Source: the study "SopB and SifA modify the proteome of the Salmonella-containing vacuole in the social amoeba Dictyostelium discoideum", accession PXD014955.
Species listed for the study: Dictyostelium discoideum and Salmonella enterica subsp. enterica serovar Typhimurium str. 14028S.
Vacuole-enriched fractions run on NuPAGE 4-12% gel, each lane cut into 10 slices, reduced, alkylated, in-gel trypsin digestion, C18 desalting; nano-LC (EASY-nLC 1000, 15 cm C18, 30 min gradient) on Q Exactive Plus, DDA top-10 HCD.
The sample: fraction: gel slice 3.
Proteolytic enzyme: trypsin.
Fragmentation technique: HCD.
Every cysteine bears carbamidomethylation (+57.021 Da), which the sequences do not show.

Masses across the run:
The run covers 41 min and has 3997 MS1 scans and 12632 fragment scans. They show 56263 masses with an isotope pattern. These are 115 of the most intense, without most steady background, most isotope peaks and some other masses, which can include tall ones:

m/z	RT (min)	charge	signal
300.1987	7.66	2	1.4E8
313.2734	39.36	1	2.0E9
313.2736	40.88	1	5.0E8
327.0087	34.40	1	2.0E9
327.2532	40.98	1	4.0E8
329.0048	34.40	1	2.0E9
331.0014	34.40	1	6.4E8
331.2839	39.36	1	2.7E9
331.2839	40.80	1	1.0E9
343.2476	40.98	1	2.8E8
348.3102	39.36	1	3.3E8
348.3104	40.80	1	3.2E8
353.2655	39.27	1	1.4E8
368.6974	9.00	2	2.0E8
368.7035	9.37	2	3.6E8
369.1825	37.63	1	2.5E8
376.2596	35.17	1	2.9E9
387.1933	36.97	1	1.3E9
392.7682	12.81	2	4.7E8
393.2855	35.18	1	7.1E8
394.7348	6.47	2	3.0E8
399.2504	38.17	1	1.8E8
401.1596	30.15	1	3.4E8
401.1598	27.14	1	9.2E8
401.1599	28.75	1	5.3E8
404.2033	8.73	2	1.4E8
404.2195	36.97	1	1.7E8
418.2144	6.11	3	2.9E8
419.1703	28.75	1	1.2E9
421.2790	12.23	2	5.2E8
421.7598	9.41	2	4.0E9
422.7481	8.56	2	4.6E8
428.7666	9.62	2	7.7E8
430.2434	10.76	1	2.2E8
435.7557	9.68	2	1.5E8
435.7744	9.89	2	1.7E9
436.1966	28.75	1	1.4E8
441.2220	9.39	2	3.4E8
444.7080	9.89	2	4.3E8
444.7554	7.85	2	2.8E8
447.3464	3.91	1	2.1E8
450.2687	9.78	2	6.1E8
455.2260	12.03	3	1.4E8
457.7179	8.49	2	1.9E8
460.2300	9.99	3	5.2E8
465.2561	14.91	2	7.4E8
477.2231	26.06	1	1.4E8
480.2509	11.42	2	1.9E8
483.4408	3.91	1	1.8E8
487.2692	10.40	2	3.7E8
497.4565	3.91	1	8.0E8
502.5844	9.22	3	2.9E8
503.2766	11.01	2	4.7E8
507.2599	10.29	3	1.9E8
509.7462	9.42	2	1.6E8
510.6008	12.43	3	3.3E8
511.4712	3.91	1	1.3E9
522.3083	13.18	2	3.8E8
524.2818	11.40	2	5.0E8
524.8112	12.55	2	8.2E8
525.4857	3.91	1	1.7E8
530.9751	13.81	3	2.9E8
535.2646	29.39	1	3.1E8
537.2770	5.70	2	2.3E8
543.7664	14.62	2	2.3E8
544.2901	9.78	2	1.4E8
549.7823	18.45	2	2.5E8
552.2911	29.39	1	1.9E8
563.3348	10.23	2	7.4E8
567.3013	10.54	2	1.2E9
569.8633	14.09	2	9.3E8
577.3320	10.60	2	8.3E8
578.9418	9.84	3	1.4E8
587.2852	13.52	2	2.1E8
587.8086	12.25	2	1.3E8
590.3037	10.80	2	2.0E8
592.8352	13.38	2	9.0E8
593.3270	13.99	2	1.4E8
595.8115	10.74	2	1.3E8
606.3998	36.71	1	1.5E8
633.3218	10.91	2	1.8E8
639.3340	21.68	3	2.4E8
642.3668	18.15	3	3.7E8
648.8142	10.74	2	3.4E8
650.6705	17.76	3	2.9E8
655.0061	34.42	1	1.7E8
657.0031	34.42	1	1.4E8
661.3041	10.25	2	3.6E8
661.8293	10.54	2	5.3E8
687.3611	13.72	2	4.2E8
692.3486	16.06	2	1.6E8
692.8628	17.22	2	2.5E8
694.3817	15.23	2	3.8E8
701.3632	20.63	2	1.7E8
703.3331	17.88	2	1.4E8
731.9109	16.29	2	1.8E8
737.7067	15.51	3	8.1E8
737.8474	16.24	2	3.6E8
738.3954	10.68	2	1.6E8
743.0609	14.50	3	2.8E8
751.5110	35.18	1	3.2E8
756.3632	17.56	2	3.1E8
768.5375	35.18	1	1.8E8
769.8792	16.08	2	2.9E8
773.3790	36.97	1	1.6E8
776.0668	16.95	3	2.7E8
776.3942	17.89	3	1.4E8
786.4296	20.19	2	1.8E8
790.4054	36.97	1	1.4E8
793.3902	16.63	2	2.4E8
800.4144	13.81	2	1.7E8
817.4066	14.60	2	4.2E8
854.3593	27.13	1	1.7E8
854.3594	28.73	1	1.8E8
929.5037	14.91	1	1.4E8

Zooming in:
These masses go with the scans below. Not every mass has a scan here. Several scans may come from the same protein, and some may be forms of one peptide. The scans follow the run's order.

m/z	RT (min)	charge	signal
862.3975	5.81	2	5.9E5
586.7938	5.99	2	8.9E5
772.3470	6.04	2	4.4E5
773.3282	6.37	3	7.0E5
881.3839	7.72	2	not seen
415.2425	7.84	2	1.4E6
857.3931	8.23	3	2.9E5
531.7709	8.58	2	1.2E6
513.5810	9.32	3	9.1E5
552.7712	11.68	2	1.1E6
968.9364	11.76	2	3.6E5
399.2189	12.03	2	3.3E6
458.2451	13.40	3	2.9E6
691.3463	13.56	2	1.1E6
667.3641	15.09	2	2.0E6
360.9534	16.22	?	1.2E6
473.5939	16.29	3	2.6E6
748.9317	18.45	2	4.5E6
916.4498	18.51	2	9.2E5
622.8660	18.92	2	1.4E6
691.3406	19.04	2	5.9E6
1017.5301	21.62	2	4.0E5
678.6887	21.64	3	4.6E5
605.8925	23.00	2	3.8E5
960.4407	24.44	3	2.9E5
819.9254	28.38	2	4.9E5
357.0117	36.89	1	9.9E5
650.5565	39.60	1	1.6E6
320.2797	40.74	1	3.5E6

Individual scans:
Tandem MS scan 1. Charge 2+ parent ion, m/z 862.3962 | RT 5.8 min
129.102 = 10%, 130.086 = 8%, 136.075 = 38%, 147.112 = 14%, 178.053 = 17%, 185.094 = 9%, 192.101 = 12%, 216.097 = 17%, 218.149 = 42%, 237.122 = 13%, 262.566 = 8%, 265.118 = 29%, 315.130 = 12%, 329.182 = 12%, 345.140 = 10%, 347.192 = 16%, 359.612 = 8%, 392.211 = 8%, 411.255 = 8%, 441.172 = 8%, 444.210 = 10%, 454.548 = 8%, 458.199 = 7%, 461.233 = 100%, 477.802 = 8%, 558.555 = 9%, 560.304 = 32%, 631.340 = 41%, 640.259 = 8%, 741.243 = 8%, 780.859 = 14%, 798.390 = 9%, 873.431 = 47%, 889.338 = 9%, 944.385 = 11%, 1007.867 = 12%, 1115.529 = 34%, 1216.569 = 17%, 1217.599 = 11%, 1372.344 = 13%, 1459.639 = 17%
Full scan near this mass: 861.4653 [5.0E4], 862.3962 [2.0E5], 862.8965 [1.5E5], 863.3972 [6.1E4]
Labelled peaks: {"147.112": "y1", "218.149": "y2", "347.192": "y3", "461.233": "y4", "560.304": "y5", "631.340": "y6", "873.431": "y8", "1115.529": "y10", "1216.569": "y11", "780.859": "y15++", "265.118": "b2", "129.102": "y1-H2O", "130.086": "y1-NH3", "329.182": "y3-H2O", "444.210": "y4-NH3", "237.122": "a2", "216.097": "int. TN", "315.130": "int. NEA", "345.140": "int. ETN", "458.199": "int. TNQN", "136.075": "immonium Y"}
Interpretation: YTGGETNQNQAVNEAK
Probability: 99%
Other possibilities: none
From: WASP-related protein (DDB_G0283827, Q54QH4)

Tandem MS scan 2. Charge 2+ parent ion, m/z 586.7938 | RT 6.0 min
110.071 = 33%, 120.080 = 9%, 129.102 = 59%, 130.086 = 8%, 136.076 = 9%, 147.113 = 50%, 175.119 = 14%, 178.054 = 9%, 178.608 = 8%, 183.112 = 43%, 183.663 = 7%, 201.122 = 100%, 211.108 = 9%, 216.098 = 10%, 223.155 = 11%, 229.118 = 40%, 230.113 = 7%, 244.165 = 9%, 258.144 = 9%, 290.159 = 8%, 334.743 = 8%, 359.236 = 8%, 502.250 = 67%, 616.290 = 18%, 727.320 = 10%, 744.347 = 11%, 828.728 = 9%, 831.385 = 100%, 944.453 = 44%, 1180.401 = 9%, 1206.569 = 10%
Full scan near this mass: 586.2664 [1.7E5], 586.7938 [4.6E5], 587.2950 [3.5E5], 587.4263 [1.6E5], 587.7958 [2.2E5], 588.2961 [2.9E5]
Labelled peaks: {"147.113": "y1", "502.250": "y4", "616.290": "y5", "744.347": "y6", "831.385": "y7", "944.453": "y8", "229.118": "b2", "129.102": "y1-H2O", "130.086": "y1-NH3", "258.144": "y2-H2O", "727.320": "y6-NH3", "211.108": "b2-H2O", "201.122": "a2", "216.098": "int. SQ"}
Interpretation: EVISQNPEEK
Probability: 99%
Other possibilities: none
From: WW domain-containing protein (DDB_G0293596, Q54BJ4)

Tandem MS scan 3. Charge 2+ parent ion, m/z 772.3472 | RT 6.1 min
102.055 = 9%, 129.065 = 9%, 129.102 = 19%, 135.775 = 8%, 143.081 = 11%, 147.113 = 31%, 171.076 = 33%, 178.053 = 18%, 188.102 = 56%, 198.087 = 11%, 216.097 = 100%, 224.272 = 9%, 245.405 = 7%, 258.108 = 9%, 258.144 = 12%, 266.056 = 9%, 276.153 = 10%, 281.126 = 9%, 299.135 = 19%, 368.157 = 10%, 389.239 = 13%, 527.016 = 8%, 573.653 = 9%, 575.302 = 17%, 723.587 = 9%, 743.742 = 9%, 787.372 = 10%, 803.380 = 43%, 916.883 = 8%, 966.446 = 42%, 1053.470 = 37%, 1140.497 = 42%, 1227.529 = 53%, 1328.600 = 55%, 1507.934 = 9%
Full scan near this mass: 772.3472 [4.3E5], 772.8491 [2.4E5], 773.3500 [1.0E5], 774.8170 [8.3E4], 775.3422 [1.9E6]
Labelled peaks: {"147.113": "y1", "276.153": "y2", "389.239": "y3", "575.302": "y5", "803.380": "y7", "966.446": "y8", "1053.470": "y9", "1140.497": "y10", "1227.529": "y11", "1328.600": "y12", "216.097": "b2", "129.102": "y1-H2O", "258.144": "y2-H2O", "198.087": "b2-H2O", "299.135": "b3-H2O", "188.102": "a2", "102.055": "immonium E"}
Interpretation: NTTSSSYNNGEIEK
Probability: 99%
Other possibilities: none
From: WASP-related protein (DDB_G0283827, Q54QH4)

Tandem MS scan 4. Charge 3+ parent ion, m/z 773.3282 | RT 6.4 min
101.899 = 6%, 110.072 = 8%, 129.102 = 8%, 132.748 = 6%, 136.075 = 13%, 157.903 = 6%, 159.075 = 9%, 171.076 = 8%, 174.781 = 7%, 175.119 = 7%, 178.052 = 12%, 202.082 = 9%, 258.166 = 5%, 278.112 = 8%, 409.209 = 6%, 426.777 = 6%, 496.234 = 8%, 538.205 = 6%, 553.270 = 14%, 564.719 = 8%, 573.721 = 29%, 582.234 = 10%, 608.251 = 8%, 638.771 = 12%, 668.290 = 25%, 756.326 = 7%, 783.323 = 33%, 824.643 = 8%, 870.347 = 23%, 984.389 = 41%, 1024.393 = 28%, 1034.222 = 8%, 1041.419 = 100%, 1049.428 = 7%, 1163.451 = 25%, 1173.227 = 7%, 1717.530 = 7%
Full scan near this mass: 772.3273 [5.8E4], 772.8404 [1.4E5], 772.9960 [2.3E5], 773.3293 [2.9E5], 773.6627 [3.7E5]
Labelled peaks: {"175.119": "y1", "553.270": "y4", "668.290": "y5", "783.323": "y6", "870.347": "y7", "984.389": "y8", "1041.419": "y9", "159.075": "b2", "1049.428": "b10", "1163.451": "b11", "582.234": "b11++", "638.771": "b12++", "1024.393": "y9-NH3", "573.721": "b11-NH3++", "202.082": "int. NS", "278.112": "int. YN", "110.072": "immonium H", "136.075": "immonium Y"}
Interpretation: ASTYHNSSSNNLGNSDDTYNR via the M+1 peak
Probability: 99%
Other possibilities: none
From: Leucine-rich repeat-containing protein (DDB_G0293920, Q54B43)

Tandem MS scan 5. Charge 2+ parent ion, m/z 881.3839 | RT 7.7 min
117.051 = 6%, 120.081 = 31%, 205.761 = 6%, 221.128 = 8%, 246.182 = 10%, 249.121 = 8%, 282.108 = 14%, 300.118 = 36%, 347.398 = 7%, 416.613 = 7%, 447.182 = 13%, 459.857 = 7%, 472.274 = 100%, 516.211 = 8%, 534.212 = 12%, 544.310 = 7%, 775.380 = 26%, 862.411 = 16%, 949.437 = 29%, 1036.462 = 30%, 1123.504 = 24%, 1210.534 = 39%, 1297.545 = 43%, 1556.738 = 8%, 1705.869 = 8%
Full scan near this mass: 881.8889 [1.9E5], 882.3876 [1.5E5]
Labelled peaks: {"246.182": "y2", "472.274": "y4", "775.380": "y7", "862.411": "y8", "949.437": "y9", "1036.462": "y10", "1123.504": "y11", "1210.534": "y12", "300.118": "b3-H2O", "447.182": "b4-H2O", "534.212": "b5-H2O", "221.128": "int. TF-CO", "249.121": "int. TF", "120.081": "immonium F"}
Interpretation: ESTFSSSSSSSSEPEVK
Probability: 99%
Other possibilities: none
From: WASP-related protein (DDB_G0283827, Q54QH4)

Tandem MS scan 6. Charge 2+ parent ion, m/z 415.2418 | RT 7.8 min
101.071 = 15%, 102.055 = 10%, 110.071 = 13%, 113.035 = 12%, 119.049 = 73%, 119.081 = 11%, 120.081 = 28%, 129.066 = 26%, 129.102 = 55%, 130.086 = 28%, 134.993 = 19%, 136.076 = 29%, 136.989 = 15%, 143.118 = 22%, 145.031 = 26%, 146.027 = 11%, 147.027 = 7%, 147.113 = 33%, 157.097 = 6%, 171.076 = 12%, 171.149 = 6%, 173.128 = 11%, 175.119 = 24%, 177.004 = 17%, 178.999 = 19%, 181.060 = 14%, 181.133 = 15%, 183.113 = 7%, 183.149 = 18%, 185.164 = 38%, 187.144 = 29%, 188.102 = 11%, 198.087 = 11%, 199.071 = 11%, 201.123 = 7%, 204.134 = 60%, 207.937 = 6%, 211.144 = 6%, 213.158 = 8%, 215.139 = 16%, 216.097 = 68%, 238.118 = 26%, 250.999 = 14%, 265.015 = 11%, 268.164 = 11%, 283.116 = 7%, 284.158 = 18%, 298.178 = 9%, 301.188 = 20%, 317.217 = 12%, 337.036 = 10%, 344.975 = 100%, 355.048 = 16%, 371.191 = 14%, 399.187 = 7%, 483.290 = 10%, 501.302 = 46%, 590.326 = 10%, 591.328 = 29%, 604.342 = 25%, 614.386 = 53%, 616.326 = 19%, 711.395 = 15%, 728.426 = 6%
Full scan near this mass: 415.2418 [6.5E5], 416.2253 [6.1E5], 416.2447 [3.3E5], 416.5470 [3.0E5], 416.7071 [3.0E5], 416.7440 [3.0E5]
Labelled peaks: {"147.113": "y1", "204.134": "y2", "317.217": "y3", "501.302": "y5", "614.386": "y6", "728.426": "y7", "216.097": "b2", "129.102": "y1-H2O", "130.086": "y1-NH3", "483.290": "y5-H2O", "711.395": "y7-NH3", "198.087": "b2-H2O", "199.071": "b2-NH3", "399.187": "b4-NH3", "188.102": "a2", "301.188": "a3", "268.164": "int. PLG", "298.178": "int. LSP"}
Interpretation: TNLSPLGK
Probability: 99%
Other possibilities: none
From: Poly [ADP-ribose] polymerase (DDB_G0289141, Q54HY5)

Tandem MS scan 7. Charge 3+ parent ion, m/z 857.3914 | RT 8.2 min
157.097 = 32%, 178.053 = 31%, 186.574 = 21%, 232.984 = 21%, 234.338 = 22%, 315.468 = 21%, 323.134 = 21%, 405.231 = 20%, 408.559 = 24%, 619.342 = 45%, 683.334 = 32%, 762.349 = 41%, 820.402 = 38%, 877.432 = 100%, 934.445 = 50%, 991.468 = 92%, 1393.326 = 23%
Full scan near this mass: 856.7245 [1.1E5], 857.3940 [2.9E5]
Labelled peaks: {"619.342": "y7", "820.402": "y10", "877.432": "y11", "934.445": "y12", "991.468": "y13", "762.349": "y19++", "683.334": "b7", "157.097": "a2"}
Interpretation: SPSSPNLTSSSPSSSSSGGGGGSGGSTAVK via the M+2 peak
Probability: 55%
Other possibilities: SPSSPN(+0.98)LTSSSPSSSSSGGGGGSGGSTAVK via the M+1 peak - 5%
From: WASP-related protein (DDB_G0283827, Q54QH4), if the peptide is right

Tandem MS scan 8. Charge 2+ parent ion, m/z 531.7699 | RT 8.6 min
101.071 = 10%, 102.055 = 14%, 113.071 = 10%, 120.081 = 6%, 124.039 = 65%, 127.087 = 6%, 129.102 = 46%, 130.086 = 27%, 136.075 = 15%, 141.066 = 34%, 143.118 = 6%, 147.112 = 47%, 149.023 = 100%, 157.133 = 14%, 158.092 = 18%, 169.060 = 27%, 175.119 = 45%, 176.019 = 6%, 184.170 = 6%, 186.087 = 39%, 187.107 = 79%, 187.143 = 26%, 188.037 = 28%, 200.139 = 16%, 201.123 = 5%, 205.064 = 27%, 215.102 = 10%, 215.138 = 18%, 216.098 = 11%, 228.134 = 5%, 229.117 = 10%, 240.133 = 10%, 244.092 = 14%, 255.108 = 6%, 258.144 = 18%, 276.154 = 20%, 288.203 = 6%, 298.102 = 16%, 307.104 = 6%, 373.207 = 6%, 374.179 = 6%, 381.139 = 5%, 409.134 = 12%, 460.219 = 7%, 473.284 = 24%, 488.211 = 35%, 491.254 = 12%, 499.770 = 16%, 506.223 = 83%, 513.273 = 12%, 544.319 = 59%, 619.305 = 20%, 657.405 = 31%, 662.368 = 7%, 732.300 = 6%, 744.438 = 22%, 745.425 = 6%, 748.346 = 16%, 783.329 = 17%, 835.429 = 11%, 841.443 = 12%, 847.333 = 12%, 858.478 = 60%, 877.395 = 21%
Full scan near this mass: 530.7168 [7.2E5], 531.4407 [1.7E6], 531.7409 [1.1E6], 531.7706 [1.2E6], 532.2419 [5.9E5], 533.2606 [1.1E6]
Labelled peaks: {"175.119": "y1", "288.203": "y2", "473.284": "y4", "544.319": "y5", "657.405": "y6", "744.438": "y7", "858.478": "y8", "205.064": "b2", "158.092": "y1-NH3", "141.066": "b2-CH4SO", "255.108": "b3-CH4SO", "499.770": "precursor-CH4SO++"}
Interpretation: GM(+15.99)NSLANAIR
Probability: 99%
Other possibilities: none
From: Leucine-rich repeat-containing protein (DDB_G0293920, Q54B43)

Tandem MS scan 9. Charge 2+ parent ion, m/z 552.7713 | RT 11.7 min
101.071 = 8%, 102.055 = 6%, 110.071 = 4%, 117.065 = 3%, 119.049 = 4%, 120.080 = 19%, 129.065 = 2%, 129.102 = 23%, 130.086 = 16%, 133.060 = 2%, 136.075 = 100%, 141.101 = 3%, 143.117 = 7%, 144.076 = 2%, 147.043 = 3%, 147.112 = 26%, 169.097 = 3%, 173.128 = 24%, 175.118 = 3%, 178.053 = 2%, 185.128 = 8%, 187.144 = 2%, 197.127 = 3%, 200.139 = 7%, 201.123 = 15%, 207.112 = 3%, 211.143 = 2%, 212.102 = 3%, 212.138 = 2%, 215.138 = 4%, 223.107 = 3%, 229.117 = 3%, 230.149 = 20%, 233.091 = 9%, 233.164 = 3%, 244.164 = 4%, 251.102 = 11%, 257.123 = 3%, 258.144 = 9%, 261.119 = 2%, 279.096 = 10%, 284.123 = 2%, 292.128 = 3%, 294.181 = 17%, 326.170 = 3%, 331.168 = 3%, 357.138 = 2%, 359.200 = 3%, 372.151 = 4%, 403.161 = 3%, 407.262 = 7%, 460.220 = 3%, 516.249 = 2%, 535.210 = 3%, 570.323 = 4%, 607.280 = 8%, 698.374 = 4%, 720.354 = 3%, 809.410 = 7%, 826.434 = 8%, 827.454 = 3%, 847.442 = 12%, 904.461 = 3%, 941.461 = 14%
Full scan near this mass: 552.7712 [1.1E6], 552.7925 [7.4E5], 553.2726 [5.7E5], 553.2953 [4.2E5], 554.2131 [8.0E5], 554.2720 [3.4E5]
Labelled peaks: {"147.112": "y1", "294.181": "y2", "407.262": "y3", "570.323": "y4", "698.374": "y5", "826.434": "y6", "941.461": "y7", "279.096": "b2", "535.210": "b4", "129.102": "y1-H2O", "130.086": "y1-NH3", "809.410": "y6-NH3", "251.102": "a2", "257.123": "int. QQ", "292.128": "int. QY", "372.151": "int. DQQ", "101.071": "immonium Q", "120.080": "immonium F", "136.075": "immonium Y"}
Interpretation: YDQQYLFK
Probability: 99%
Other possibilities: none
From: Poly [ADP-ribose] polymerase (DDB_G0289141, Q54HY5)

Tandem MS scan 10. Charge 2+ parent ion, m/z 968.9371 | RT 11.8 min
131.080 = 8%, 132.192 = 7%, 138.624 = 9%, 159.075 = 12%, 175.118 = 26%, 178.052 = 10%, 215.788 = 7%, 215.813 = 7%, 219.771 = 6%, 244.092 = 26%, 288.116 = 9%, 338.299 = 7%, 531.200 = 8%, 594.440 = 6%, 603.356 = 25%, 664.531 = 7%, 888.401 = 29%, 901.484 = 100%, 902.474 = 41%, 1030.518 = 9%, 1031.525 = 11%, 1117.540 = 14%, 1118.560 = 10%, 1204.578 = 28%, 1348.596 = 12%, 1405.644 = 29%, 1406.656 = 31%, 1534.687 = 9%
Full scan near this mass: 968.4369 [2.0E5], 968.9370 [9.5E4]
Labelled peaks: {"175.118": "y1", "603.356": "y5", "901.484": "y8", "1030.518": "y9", "1117.540": "y10", "1204.578": "y11", "1405.644": "y14", "1534.687": "y15", "159.075": "b2", "288.116": "b3", "531.200": "b5", "131.080": "a2", "244.092": "int. EN", "1031.525": "y9 isotope", "1406.656": "y14 isotope"}
Interpretation: SAENEGGSSSEPNSPFALR via the M+1 peak
Probability: 99%
Other possibilities: none
From: WW domain-containing protein (DDB_G0293596, Q54BJ4)

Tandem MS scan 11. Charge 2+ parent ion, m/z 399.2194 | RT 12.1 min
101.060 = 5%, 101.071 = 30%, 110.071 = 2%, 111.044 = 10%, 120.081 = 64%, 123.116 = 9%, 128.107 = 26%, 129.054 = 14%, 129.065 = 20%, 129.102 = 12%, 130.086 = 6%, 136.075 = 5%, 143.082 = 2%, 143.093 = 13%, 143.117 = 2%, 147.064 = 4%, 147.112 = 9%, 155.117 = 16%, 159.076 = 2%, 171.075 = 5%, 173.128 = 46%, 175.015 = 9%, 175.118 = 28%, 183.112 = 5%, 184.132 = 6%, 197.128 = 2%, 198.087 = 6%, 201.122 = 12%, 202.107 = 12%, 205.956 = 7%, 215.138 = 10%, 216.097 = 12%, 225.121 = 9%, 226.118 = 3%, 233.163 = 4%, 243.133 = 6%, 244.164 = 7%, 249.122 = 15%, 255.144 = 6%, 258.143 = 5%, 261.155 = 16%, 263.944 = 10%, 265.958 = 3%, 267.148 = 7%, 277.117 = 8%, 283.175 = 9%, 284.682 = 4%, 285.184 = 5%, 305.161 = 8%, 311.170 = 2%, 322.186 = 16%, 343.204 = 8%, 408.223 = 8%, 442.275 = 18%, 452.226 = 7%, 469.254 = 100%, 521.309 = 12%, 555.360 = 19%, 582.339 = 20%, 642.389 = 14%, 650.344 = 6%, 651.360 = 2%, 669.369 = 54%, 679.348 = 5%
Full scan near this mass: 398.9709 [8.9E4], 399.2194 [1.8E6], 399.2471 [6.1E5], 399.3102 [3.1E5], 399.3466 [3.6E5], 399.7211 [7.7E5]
Labelled peaks: {"175.118": "y1", "322.186": "y2", "469.254": "y3", "582.339": "y4", "669.369": "y5", "129.065": "b2", "216.097": "b3", "305.161": "y2-NH3", "452.226": "y3-NH3", "651.360": "y5-H2O", "198.087": "b3-H2O", "311.170": "b4-H2O", "101.071": "a2", "159.076": "int. AS", "173.128": "int. SI-CO", "183.112": "int. SI-H2O", "201.122": "int. SI", "408.223": "int. IFF", "120.081": "immonium F"}
Interpretation: GASIFFR
Probability: 98%
Other possibilities: none
From: Leucine-rich repeat-containing protein (DDB_G0293920, Q54B43)

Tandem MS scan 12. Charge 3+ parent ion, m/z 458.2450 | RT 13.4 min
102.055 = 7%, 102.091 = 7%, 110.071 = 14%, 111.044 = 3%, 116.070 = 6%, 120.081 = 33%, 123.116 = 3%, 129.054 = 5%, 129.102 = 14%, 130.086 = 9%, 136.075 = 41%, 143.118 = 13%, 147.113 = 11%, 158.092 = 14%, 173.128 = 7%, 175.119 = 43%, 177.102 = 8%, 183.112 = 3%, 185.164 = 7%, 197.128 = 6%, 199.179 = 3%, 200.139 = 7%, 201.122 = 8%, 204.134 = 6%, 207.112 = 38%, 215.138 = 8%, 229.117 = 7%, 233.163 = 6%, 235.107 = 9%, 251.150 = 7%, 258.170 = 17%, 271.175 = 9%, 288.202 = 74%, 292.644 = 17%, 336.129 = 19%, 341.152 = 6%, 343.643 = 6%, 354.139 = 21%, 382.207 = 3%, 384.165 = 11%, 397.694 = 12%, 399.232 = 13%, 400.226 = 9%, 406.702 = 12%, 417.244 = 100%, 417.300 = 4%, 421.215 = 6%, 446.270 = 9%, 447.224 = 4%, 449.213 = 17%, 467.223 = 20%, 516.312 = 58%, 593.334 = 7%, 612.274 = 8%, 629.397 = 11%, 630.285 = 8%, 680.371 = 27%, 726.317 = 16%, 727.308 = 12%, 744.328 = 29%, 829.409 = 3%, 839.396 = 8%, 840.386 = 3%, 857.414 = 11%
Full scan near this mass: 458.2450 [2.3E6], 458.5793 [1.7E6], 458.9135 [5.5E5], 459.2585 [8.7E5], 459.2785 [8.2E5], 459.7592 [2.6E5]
Labelled peaks: {"175.119": "y1", "288.202": "y2", "417.244": "y3", "516.312": "y4", "629.397": "y5", "354.139": "b3", "467.223": "b4", "630.285": "b5", "744.328": "b6", "857.414": "b7", "158.092": "y1-NH3", "271.175": "y2-NH3", "399.232": "y3-H2O", "336.129": "b3-H2O", "449.213": "b4-H2O", "612.274": "b5-H2O", "726.317": "b6-H2O", "727.308": "b6-NH3", "839.396": "b7-H2O", "840.386": "b7-NH3", "102.055": "a1", "201.122": "int. VE-CO", "229.117": "int. VE", "251.150": "int. HL", "110.071": "immonium H", "136.075": "immonium Y"}
Interpretation: ESHLYNLVEIR
Probability: 99%
Other possibilities: none
From: Leucine-rich repeat-containing protein (DDB_G0293920, Q54B43)

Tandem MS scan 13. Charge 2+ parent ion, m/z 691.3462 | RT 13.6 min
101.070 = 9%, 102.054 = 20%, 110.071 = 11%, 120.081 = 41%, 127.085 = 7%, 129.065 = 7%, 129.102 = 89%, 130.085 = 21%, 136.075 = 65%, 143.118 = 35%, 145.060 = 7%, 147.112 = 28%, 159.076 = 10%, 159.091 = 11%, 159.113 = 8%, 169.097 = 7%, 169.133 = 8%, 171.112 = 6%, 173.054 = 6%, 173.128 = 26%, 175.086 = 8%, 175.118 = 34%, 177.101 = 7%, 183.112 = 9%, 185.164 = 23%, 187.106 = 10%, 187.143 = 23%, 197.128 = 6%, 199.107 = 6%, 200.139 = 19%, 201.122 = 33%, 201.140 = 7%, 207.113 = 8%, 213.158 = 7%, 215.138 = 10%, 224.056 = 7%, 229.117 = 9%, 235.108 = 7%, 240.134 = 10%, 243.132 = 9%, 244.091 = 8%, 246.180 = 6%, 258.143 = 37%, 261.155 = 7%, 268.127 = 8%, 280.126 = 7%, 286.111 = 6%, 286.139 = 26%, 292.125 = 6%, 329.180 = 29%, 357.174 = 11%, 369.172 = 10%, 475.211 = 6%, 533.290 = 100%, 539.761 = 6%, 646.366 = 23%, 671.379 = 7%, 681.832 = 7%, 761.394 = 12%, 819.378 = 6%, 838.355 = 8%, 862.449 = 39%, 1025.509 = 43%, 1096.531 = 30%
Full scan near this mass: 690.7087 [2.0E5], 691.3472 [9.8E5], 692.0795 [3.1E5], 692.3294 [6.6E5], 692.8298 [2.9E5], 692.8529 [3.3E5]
Labelled peaks: {"147.112": "y1", "533.290": "y5", "646.366": "y6", "761.394": "y7", "862.449": "y8", "1025.509": "y9", "1096.531": "y10", "173.054": "b2", "286.139": "b3", "357.174": "b4", "129.102": "y1-H2O", "130.085": "y1-NH3", "539.761": "y10-H2O++", "268.127": "b3-H2O", "145.060": "a2", "258.143": "a3", "329.180": "a4", "143.118": "int. GI-CO", "171.112": "int. GI", "201.122": "int. DI-CO", "207.113": "int. AY-CO", "229.117": "int. DI", "235.108": "int. AY", "136.075": "immonium Y"}
Interpretation: N(+0.98)GIAYTDIPSTTK
Probability: 98%
Other possibilities: none
From: Leucine-rich repeat-containing protein (DDB_G0293920, Q54B43)

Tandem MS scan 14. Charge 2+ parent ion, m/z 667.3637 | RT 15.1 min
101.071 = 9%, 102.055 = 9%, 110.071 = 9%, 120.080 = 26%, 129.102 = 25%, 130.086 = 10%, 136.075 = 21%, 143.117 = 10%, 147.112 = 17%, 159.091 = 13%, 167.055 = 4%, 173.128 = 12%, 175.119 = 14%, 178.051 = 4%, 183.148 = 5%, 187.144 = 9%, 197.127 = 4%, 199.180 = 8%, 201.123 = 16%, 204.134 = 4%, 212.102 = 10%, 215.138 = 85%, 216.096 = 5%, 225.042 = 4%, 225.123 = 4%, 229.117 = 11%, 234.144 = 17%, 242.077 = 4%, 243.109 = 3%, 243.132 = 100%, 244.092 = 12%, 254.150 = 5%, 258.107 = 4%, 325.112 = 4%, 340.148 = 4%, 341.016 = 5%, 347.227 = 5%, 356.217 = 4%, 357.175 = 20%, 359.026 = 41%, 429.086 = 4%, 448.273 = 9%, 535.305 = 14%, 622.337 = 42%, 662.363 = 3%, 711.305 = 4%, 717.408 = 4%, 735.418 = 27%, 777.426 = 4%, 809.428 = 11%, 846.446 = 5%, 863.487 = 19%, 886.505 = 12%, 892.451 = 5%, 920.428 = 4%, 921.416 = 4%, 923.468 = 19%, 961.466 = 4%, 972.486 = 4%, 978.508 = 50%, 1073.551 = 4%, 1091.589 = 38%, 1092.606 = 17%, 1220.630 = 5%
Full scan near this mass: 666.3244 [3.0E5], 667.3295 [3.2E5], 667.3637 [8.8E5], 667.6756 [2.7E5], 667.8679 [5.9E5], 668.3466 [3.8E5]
Labelled peaks: {"147.112": "y1", "234.144": "y2", "347.227": "y3", "448.273": "y4", "535.305": "y5", "622.337": "y6", "735.418": "y7", "978.508": "y9", "1091.589": "y10", "1220.630": "y11", "243.132": "b2", "356.217": "b3", "129.102": "y1-H2O", "130.086": "y1-NH3", "717.408": "y7-H2O", "846.446": "y8-NH3", "225.123": "b2-H2O", "215.138": "a2", "173.128": "int. LS-CO", "201.123": "int. LS", "216.096": "int. DQ-CO", "229.117": "int. ID", "244.092": "int. DQ", "357.175": "int. IDQ", "101.071": "immonium Q", "102.055": "immonium E"}
Interpretation: LEIDQLSSTLSK
Probability: 99%
Other possibilities: none
From: WASP-related protein (DDB_G0283827, Q54QH4)

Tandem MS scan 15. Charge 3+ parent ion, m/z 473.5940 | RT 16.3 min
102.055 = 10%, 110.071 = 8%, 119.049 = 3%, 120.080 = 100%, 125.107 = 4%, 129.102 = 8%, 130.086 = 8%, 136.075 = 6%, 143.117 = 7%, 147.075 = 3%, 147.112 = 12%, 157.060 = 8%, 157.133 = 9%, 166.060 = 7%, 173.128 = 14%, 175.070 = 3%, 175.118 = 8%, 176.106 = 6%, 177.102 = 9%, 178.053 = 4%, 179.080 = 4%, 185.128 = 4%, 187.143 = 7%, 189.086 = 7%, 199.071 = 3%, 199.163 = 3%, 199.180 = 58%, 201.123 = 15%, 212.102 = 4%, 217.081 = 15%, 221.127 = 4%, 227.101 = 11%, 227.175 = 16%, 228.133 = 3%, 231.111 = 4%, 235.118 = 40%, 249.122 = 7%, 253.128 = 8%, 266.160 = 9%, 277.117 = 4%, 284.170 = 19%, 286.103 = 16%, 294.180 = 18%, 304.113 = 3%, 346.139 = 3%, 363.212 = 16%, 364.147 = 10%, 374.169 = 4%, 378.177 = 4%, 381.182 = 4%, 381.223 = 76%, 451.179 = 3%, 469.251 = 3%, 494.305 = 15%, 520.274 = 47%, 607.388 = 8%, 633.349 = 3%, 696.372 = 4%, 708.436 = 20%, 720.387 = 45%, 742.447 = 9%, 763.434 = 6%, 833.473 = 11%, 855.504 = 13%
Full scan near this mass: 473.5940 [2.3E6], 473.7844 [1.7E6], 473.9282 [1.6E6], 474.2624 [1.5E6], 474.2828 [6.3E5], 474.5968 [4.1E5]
Labelled peaks: {"147.112": "y1", "284.170": "y2", "381.223": "y3", "494.305": "y4", "607.388": "y5", "708.436": "y6", "855.504": "y7", "201.123": "b2", "129.102": "y1-H2O", "130.086": "y1-NH3", "266.160": "y2-H2O", "363.212": "y3-H2O", "173.128": "a2", "286.103": "int. SSE-H2O", "304.113": "int. SSE", "346.139": "int. SEF-H2O", "364.147": "int. SEF", "451.179": "int. SSEF", "102.055": "immonium E", "110.071": "immonium H", "120.080": "immonium F"}
Interpretation: LSSEFFTIIPHK
Probability: 99%
Other possibilities: none
From: Poly [ADP-ribose] polymerase (DDB_G0289141, Q54HY5)

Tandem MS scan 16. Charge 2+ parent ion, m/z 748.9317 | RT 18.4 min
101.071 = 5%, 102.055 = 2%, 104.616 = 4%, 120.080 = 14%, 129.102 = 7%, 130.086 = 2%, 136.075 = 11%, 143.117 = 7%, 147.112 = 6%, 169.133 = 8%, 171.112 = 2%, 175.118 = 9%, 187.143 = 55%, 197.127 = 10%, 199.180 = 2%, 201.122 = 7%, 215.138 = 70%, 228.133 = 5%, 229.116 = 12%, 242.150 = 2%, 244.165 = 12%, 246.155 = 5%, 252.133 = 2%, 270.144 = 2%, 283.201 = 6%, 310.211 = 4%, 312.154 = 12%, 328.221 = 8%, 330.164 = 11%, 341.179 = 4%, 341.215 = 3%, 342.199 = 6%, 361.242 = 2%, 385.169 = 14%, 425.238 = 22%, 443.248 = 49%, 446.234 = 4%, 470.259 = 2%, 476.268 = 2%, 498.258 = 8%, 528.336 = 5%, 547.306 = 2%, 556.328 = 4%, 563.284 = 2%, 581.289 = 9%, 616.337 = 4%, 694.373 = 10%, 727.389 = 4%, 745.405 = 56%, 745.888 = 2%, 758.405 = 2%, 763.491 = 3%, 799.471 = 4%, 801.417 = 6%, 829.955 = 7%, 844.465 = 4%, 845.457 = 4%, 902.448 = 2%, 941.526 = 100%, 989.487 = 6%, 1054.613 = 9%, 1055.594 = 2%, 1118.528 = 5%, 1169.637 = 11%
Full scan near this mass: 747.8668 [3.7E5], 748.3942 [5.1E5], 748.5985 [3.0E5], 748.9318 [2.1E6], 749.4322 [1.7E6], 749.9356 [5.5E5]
Labelled peaks: {"147.112": "y1", "361.242": "y3", "476.268": "y4", "547.306": "y5", "745.405": "y7", "844.465": "y8", "941.526": "y9", "1054.613": "y10", "1169.637": "y11", "215.138": "b2", "328.221": "b3", "443.248": "b4", "556.328": "b5", "129.102": "y1-H2O", "130.086": "y1-NH3", "727.389": "y7-H2O", "197.127": "b2-H2O", "310.211": "b3-H2O", "425.238": "b4-H2O", "187.143": "a2", "528.336": "a5", "201.122": "int. ID-CO", "229.116": "int. ID", "252.133": "int. PTA-H2O", "270.144": "int. PTA", "312.154": "int. DIT-H2O", "330.164": "int. DIT", "342.199": "int. LID", "385.169": "int. PTAD", "581.289": "int. PVPTAD"}
Interpretation: TLIDIPVPTADITK
Probability: 99%
Other possibilities: none
From: Leucine-rich repeat-containing protein (DDB_G0293920, Q54B43)

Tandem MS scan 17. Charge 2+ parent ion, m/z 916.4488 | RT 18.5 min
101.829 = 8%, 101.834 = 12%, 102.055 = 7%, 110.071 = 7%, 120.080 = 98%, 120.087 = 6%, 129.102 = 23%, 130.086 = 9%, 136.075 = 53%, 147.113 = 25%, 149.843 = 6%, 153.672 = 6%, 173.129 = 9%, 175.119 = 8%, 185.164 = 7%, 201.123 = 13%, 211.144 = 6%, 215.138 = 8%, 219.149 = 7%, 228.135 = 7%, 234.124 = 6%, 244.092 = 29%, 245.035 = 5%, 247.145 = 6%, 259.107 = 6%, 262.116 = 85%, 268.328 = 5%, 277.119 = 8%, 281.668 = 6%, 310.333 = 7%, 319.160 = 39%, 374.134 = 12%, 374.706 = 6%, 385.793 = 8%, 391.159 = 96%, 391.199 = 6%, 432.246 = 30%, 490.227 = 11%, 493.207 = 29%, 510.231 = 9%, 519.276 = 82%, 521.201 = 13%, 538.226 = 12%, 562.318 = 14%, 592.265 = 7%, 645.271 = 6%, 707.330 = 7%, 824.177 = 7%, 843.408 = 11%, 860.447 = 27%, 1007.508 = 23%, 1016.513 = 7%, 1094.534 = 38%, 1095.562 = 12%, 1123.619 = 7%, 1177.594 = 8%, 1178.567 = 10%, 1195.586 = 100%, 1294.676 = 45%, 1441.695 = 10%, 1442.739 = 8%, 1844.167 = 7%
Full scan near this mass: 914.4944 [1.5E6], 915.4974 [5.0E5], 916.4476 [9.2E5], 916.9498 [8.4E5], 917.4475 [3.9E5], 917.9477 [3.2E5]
Labelled peaks: {"147.113": "y1", "319.160": "y3", "432.246": "y4", "519.276": "y5", "860.447": "y8", "1007.508": "y9", "1094.534": "y10", "1195.586": "y11", "1294.676": "y12", "262.116": "b2", "391.159": "b3", "538.226": "b4", "129.102": "y1-H2O", "130.086": "y1-NH3", "843.408": "y8-NH3", "1177.594": "y11-H2O", "1178.567": "y11-NH3", "374.134": "b3-NH3", "521.201": "b4-NH3", "234.124": "a2", "510.231": "a4", "173.129": "int. VT-CO", "201.123": "int. VT", "228.135": "int. NI", "244.092": "int. NE", "259.107": "int. EF-H2O", "277.119": "int. EF", "490.227": "int. NEFV", "102.055": "immonium E", "120.080": "immonium F"}
Interpretation: FNEFVTSFNNISIGDK
Probability: 99%
Other possibilities: none
From: Poly [ADP-ribose] polymerase (DDB_G0289141, Q54HY5)

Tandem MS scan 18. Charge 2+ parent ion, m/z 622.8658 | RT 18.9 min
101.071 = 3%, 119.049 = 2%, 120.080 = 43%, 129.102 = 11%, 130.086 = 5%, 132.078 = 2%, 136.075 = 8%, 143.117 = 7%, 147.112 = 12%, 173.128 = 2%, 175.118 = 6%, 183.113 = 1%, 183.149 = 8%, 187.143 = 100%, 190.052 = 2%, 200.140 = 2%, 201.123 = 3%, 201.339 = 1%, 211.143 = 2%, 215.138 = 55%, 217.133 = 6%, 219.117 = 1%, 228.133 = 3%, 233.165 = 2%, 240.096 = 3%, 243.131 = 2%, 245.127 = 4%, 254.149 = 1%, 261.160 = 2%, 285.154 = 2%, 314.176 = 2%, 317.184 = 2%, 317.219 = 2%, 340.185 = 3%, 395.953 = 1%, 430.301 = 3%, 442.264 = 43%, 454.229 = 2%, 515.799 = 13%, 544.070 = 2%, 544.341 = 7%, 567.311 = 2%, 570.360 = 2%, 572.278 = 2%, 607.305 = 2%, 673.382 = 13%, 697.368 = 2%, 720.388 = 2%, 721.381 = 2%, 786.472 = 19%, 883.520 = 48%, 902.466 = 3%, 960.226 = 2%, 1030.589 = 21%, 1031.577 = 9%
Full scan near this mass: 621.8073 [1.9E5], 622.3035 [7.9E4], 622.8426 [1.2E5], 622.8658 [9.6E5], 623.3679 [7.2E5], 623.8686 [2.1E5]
Labelled peaks: {"147.112": "y1", "317.219": "y3", "430.301": "y4", "544.341": "y5", "673.382": "y6", "786.472": "y7", "883.520": "y8", "442.264": "y8++", "1030.589": "y9", "515.799": "y9++", "215.138": "b2", "129.102": "y1-H2O", "130.086": "y1-NH3", "187.143": "a2", "183.149": "int. PL-CO", "200.140": "int. NL-CO", "211.143": "int. PL", "217.133": "int. FP-CO", "228.133": "int. NL", "233.165": "int. IF-CO", "243.131": "int. LE", "245.127": "int. FP", "261.160": "int. IF", "285.154": "int. NLG", "340.185": "int. PLE", "454.229": "int. PLEN", "567.311": "int. PLENL", "120.080": "immonium F"}
Interpretation: TIFPLENLGIK
Probability: 99%
Other possibilities: none
From: Poly [ADP-ribose] polymerase (DDB_G0289141, Q54HY5)

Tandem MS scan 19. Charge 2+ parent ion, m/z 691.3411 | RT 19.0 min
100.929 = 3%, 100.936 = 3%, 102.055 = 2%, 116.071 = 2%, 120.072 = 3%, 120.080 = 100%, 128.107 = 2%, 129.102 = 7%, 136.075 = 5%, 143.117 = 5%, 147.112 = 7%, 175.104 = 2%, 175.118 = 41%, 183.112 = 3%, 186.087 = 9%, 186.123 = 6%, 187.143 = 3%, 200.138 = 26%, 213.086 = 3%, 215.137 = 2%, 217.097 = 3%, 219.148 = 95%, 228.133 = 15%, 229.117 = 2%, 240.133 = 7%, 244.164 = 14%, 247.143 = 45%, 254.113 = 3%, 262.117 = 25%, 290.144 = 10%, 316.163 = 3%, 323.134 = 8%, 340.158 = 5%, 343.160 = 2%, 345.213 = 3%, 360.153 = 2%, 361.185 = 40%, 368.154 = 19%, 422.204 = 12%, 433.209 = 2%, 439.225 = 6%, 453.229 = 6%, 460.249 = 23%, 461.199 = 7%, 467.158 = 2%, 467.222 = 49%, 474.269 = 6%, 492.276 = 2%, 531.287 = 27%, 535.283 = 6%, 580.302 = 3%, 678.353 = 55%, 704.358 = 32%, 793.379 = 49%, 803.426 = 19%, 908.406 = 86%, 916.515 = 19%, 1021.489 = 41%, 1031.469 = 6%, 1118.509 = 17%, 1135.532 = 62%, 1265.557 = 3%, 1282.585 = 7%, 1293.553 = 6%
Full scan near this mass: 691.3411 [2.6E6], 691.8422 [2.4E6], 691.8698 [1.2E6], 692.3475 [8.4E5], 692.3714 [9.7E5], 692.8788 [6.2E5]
Labelled peaks: {"175.118": "y1", "290.144": "y2", "460.249": "y4", "531.287": "y5", "678.353": "y6", "793.379": "y7", "908.406": "y8", "1021.489": "y9", "1135.532": "y10", "247.143": "b2", "361.185": "b3", "474.269": "b4", "1118.509": "y10-NH3", "219.148": "a2", "200.138": "int. NL-CO", "228.133": "int. NL", "229.117": "int. LD", "262.117": "int. FN", "343.160": "int. NLD", "120.080": "immonium F"}
Interpretation: VFNLDDFAGIDR
Probability: 99%
Other possibilities: none
From: Leucine-rich repeat-containing protein (DDB_G0293920, Q54B43)

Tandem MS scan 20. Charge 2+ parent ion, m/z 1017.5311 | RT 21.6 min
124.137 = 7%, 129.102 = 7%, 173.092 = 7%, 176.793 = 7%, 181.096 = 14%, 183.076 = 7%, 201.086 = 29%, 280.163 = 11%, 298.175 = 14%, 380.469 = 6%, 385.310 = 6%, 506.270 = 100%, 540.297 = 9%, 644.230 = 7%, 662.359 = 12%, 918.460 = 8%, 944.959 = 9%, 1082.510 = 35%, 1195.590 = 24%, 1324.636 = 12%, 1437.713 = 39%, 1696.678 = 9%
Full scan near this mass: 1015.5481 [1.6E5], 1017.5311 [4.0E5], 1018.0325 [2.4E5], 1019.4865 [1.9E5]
Labelled peaks: {"506.270": "y4", "662.359": "y6", "1082.510": "y9", "1195.590": "y10", "1324.636": "y11", "1437.713": "y12", "201.086": "b2", "183.076": "b2-H2O", "173.092": "a2", "280.163": "int. VPT-H2O", "298.175": "int. VPT", "540.297": "int. PTVLE"}
Interpretation: EAVPTVLELEQYGVPFSR
Probability: 90%
Other possibilities: none
From: Succinate dehydrogenase [ubiquinone] flavoprotein subunit, mitochondrial (sdhA, Q9U3X4)

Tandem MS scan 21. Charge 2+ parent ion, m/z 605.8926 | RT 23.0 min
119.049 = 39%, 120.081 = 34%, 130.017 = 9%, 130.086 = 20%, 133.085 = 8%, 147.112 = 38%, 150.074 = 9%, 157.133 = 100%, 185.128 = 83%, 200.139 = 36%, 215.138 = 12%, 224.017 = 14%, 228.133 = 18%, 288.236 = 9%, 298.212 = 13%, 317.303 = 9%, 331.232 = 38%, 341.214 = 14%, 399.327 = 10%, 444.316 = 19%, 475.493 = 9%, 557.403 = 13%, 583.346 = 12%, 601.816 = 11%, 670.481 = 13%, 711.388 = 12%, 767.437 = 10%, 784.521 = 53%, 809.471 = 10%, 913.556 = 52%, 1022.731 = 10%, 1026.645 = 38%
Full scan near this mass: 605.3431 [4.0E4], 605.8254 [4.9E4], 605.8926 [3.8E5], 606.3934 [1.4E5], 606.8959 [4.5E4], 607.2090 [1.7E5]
Labelled peaks: {"147.112": "y1", "331.232": "y3", "444.316": "y4", "557.403": "y5", "670.481": "y6", "784.521": "y7", "913.556": "y8", "1026.645": "y9", "185.128": "b2", "298.212": "b3", "130.086": "y1-NH3", "157.133": "a2", "200.139": "int. NL-CO", "228.133": "int. NL", "341.214": "int. NLL"}
Interpretation: ALIENLLLALK
Probability: 99%
Other possibilities: none
From: Poly [ADP-ribose] polymerase (DDB_G0289141, Q54HY5)

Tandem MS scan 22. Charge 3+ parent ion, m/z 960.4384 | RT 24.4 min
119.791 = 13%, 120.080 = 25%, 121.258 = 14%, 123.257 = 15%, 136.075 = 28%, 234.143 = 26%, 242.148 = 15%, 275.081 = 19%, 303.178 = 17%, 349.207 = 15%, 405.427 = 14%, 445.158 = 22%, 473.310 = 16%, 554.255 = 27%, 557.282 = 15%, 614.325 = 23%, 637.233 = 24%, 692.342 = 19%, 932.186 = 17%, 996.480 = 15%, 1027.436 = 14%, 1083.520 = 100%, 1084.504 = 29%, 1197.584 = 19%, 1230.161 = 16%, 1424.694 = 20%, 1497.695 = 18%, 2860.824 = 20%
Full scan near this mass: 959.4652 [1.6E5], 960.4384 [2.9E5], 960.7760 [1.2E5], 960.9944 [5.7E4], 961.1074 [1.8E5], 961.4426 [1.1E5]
Labelled peaks: {"234.143": "y2", "692.342": "y6", "1083.520": "y9", "1424.694": "y12", "637.233": "b5", "554.255": "int. PVNQD", "136.075": "immonium Y"}
Interpretation: AQCNYYDTPVNQDLIDYLEETVSK via the M+1 peak
Probability: 40%
Other possibilities: AQCNYYDTPVN(+0.98)QDLIDYLEETVSK - 15%
From: Leucine-rich repeat-containing protein (DDB_G0293920, Q54B43), if the peptide is right

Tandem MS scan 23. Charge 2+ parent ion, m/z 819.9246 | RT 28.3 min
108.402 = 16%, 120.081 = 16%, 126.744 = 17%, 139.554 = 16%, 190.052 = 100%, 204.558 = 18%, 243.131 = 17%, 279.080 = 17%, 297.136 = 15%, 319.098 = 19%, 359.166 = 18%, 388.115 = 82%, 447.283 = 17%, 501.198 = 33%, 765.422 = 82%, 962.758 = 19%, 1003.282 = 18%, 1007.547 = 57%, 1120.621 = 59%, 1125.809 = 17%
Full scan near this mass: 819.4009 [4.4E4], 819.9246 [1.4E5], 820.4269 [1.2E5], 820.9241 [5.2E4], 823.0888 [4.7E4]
Labelled peaks: {"765.422": "y6", "1007.547": "y8", "1120.621": "y9", "190.052": "b1", "319.098": "b2", "388.115": "b3-H2O", "501.198": "b4-H2O", "243.131": "int. IE", "359.166": "int. PFN", "120.081": "immonium F"}
Interpretation: (+42.01)-M(+15.99)ESLIELPFNFLK
Probability: 90%
Other possibilities: none
From: Uncharacterized protein (DDB_G0279173, Q54X66)

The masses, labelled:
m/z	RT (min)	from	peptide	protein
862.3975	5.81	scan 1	YTGGETNQNQAVNEAK	WASP-related protein (Q54QH4)
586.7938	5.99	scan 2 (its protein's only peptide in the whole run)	EVISQNPEEK	WW domain-containing protein (Q54BJ4) (rests on one peptide)
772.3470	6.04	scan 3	NTTSSSYNNGEIEK	WASP-related protein (Q54QH4)
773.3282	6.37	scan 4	ASTYHNSSSNNLGNSDDTYNR via the M+1 peak	Leucine-rich repeat-containing protein (Q54B43)
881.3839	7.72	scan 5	ESTFSSSSSSSSEPEVK	WASP-related protein (Q54QH4)
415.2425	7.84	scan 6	TNLSPLGK	Poly [ADP-ribose] polymerase (Q54HY5)
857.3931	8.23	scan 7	SPSSPNLTSSSPSSSSSGGGGGSGGSTAVK via the M+2 peak (uncertain)	WASP-related protein (Q54QH4), if the peptide is right
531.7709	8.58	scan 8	GM(+15.99)NSLANAIR	Leucine-rich repeat-containing protein (Q54B43)
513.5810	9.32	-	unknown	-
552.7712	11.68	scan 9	YDQQYLFK	Poly [ADP-ribose] polymerase (Q54HY5)
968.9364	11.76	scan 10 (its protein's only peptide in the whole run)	SAENEGGSSSEPNSPFALR via the M+1 peak	WW domain-containing protein (Q54BJ4) (rests on one peptide)
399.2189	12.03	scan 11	GASIFFR	Leucine-rich repeat-containing protein (Q54B43)
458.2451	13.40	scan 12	ESHLYNLVEIR	Leucine-rich repeat-containing protein (Q54B43)
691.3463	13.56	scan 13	N(+0.98)GIAYTDIPSTTK	Leucine-rich repeat-containing protein (Q54B43)
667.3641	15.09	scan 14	LEIDQLSSTLSK	WASP-related protein (Q54QH4)
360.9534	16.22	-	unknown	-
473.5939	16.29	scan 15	LSSEFFTIIPHK	Poly [ADP-ribose] polymerase (Q54HY5)
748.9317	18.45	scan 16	TLIDIPVPTADITK	Leucine-rich repeat-containing protein (Q54B43)
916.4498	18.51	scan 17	FNEFVTSFNNISIGDK	Poly [ADP-ribose] polymerase (Q54HY5)
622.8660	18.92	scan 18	TIFPLENLGIK	Poly [ADP-ribose] polymerase (Q54HY5)
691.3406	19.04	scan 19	VFNLDDFAGIDR	Leucine-rich repeat-containing protein (Q54B43)
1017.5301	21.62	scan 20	EAVPTVLELEQYGVPFSR	sdhA
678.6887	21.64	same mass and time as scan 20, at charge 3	EAVPTVLELEQYGVPFSR	sdhA
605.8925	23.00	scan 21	ALIENLLLALK	Poly [ADP-ribose] polymerase (Q54HY5)
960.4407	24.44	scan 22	AQCNYYDTPVNQDLIDYLEETVSK via the M+1 peak (only a guess)	Leucine-rich repeat-containing protein (Q54B43), if the peptide is right
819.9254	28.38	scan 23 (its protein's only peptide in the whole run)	(+42.01)-M(+15.99)ESLIELPFNFLK	Uncharacterized protein (Q54X66) (rests on one peptide)
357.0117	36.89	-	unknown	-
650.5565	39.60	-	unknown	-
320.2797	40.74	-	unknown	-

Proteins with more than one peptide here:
- Scans 1, 3, 5 and 14: 4 peptides of WASP-related protein (DDB_G0283827, Q54QH4). These scans cover residues 191-207, 376-389, 422-437 and 607-618 of its 905 residues. Scan 7 may belong here too.
- Scans 2 and 10: 2 peptides of WW domain-containing protein (DDB_G0293596, Q54BJ4). These scans cover residues 269-287 and 727-736 of its 792 residues.
- Scans 4, 8, 11, 12, 13, 16 and 19: 7 peptides of Leucine-rich repeat-containing protein (DDB_G0293920, Q54B43). These scans cover residues 65-75, 181-192, 283-292, 312-318, 626-639, 671-683 and 698-718 of its 861 residues. Scan 22 may belong here too.
- Scans 6, 9, 15, 17, 18 and 21: 6 peptides of Poly [ADP-ribose] polymerase (DDB_G0289141, Q54HY5). These scans cover residues 427-438, 492-499, 763-778, 1367-1374, 1457-1467 and 1787-1797 of its 1803 residues.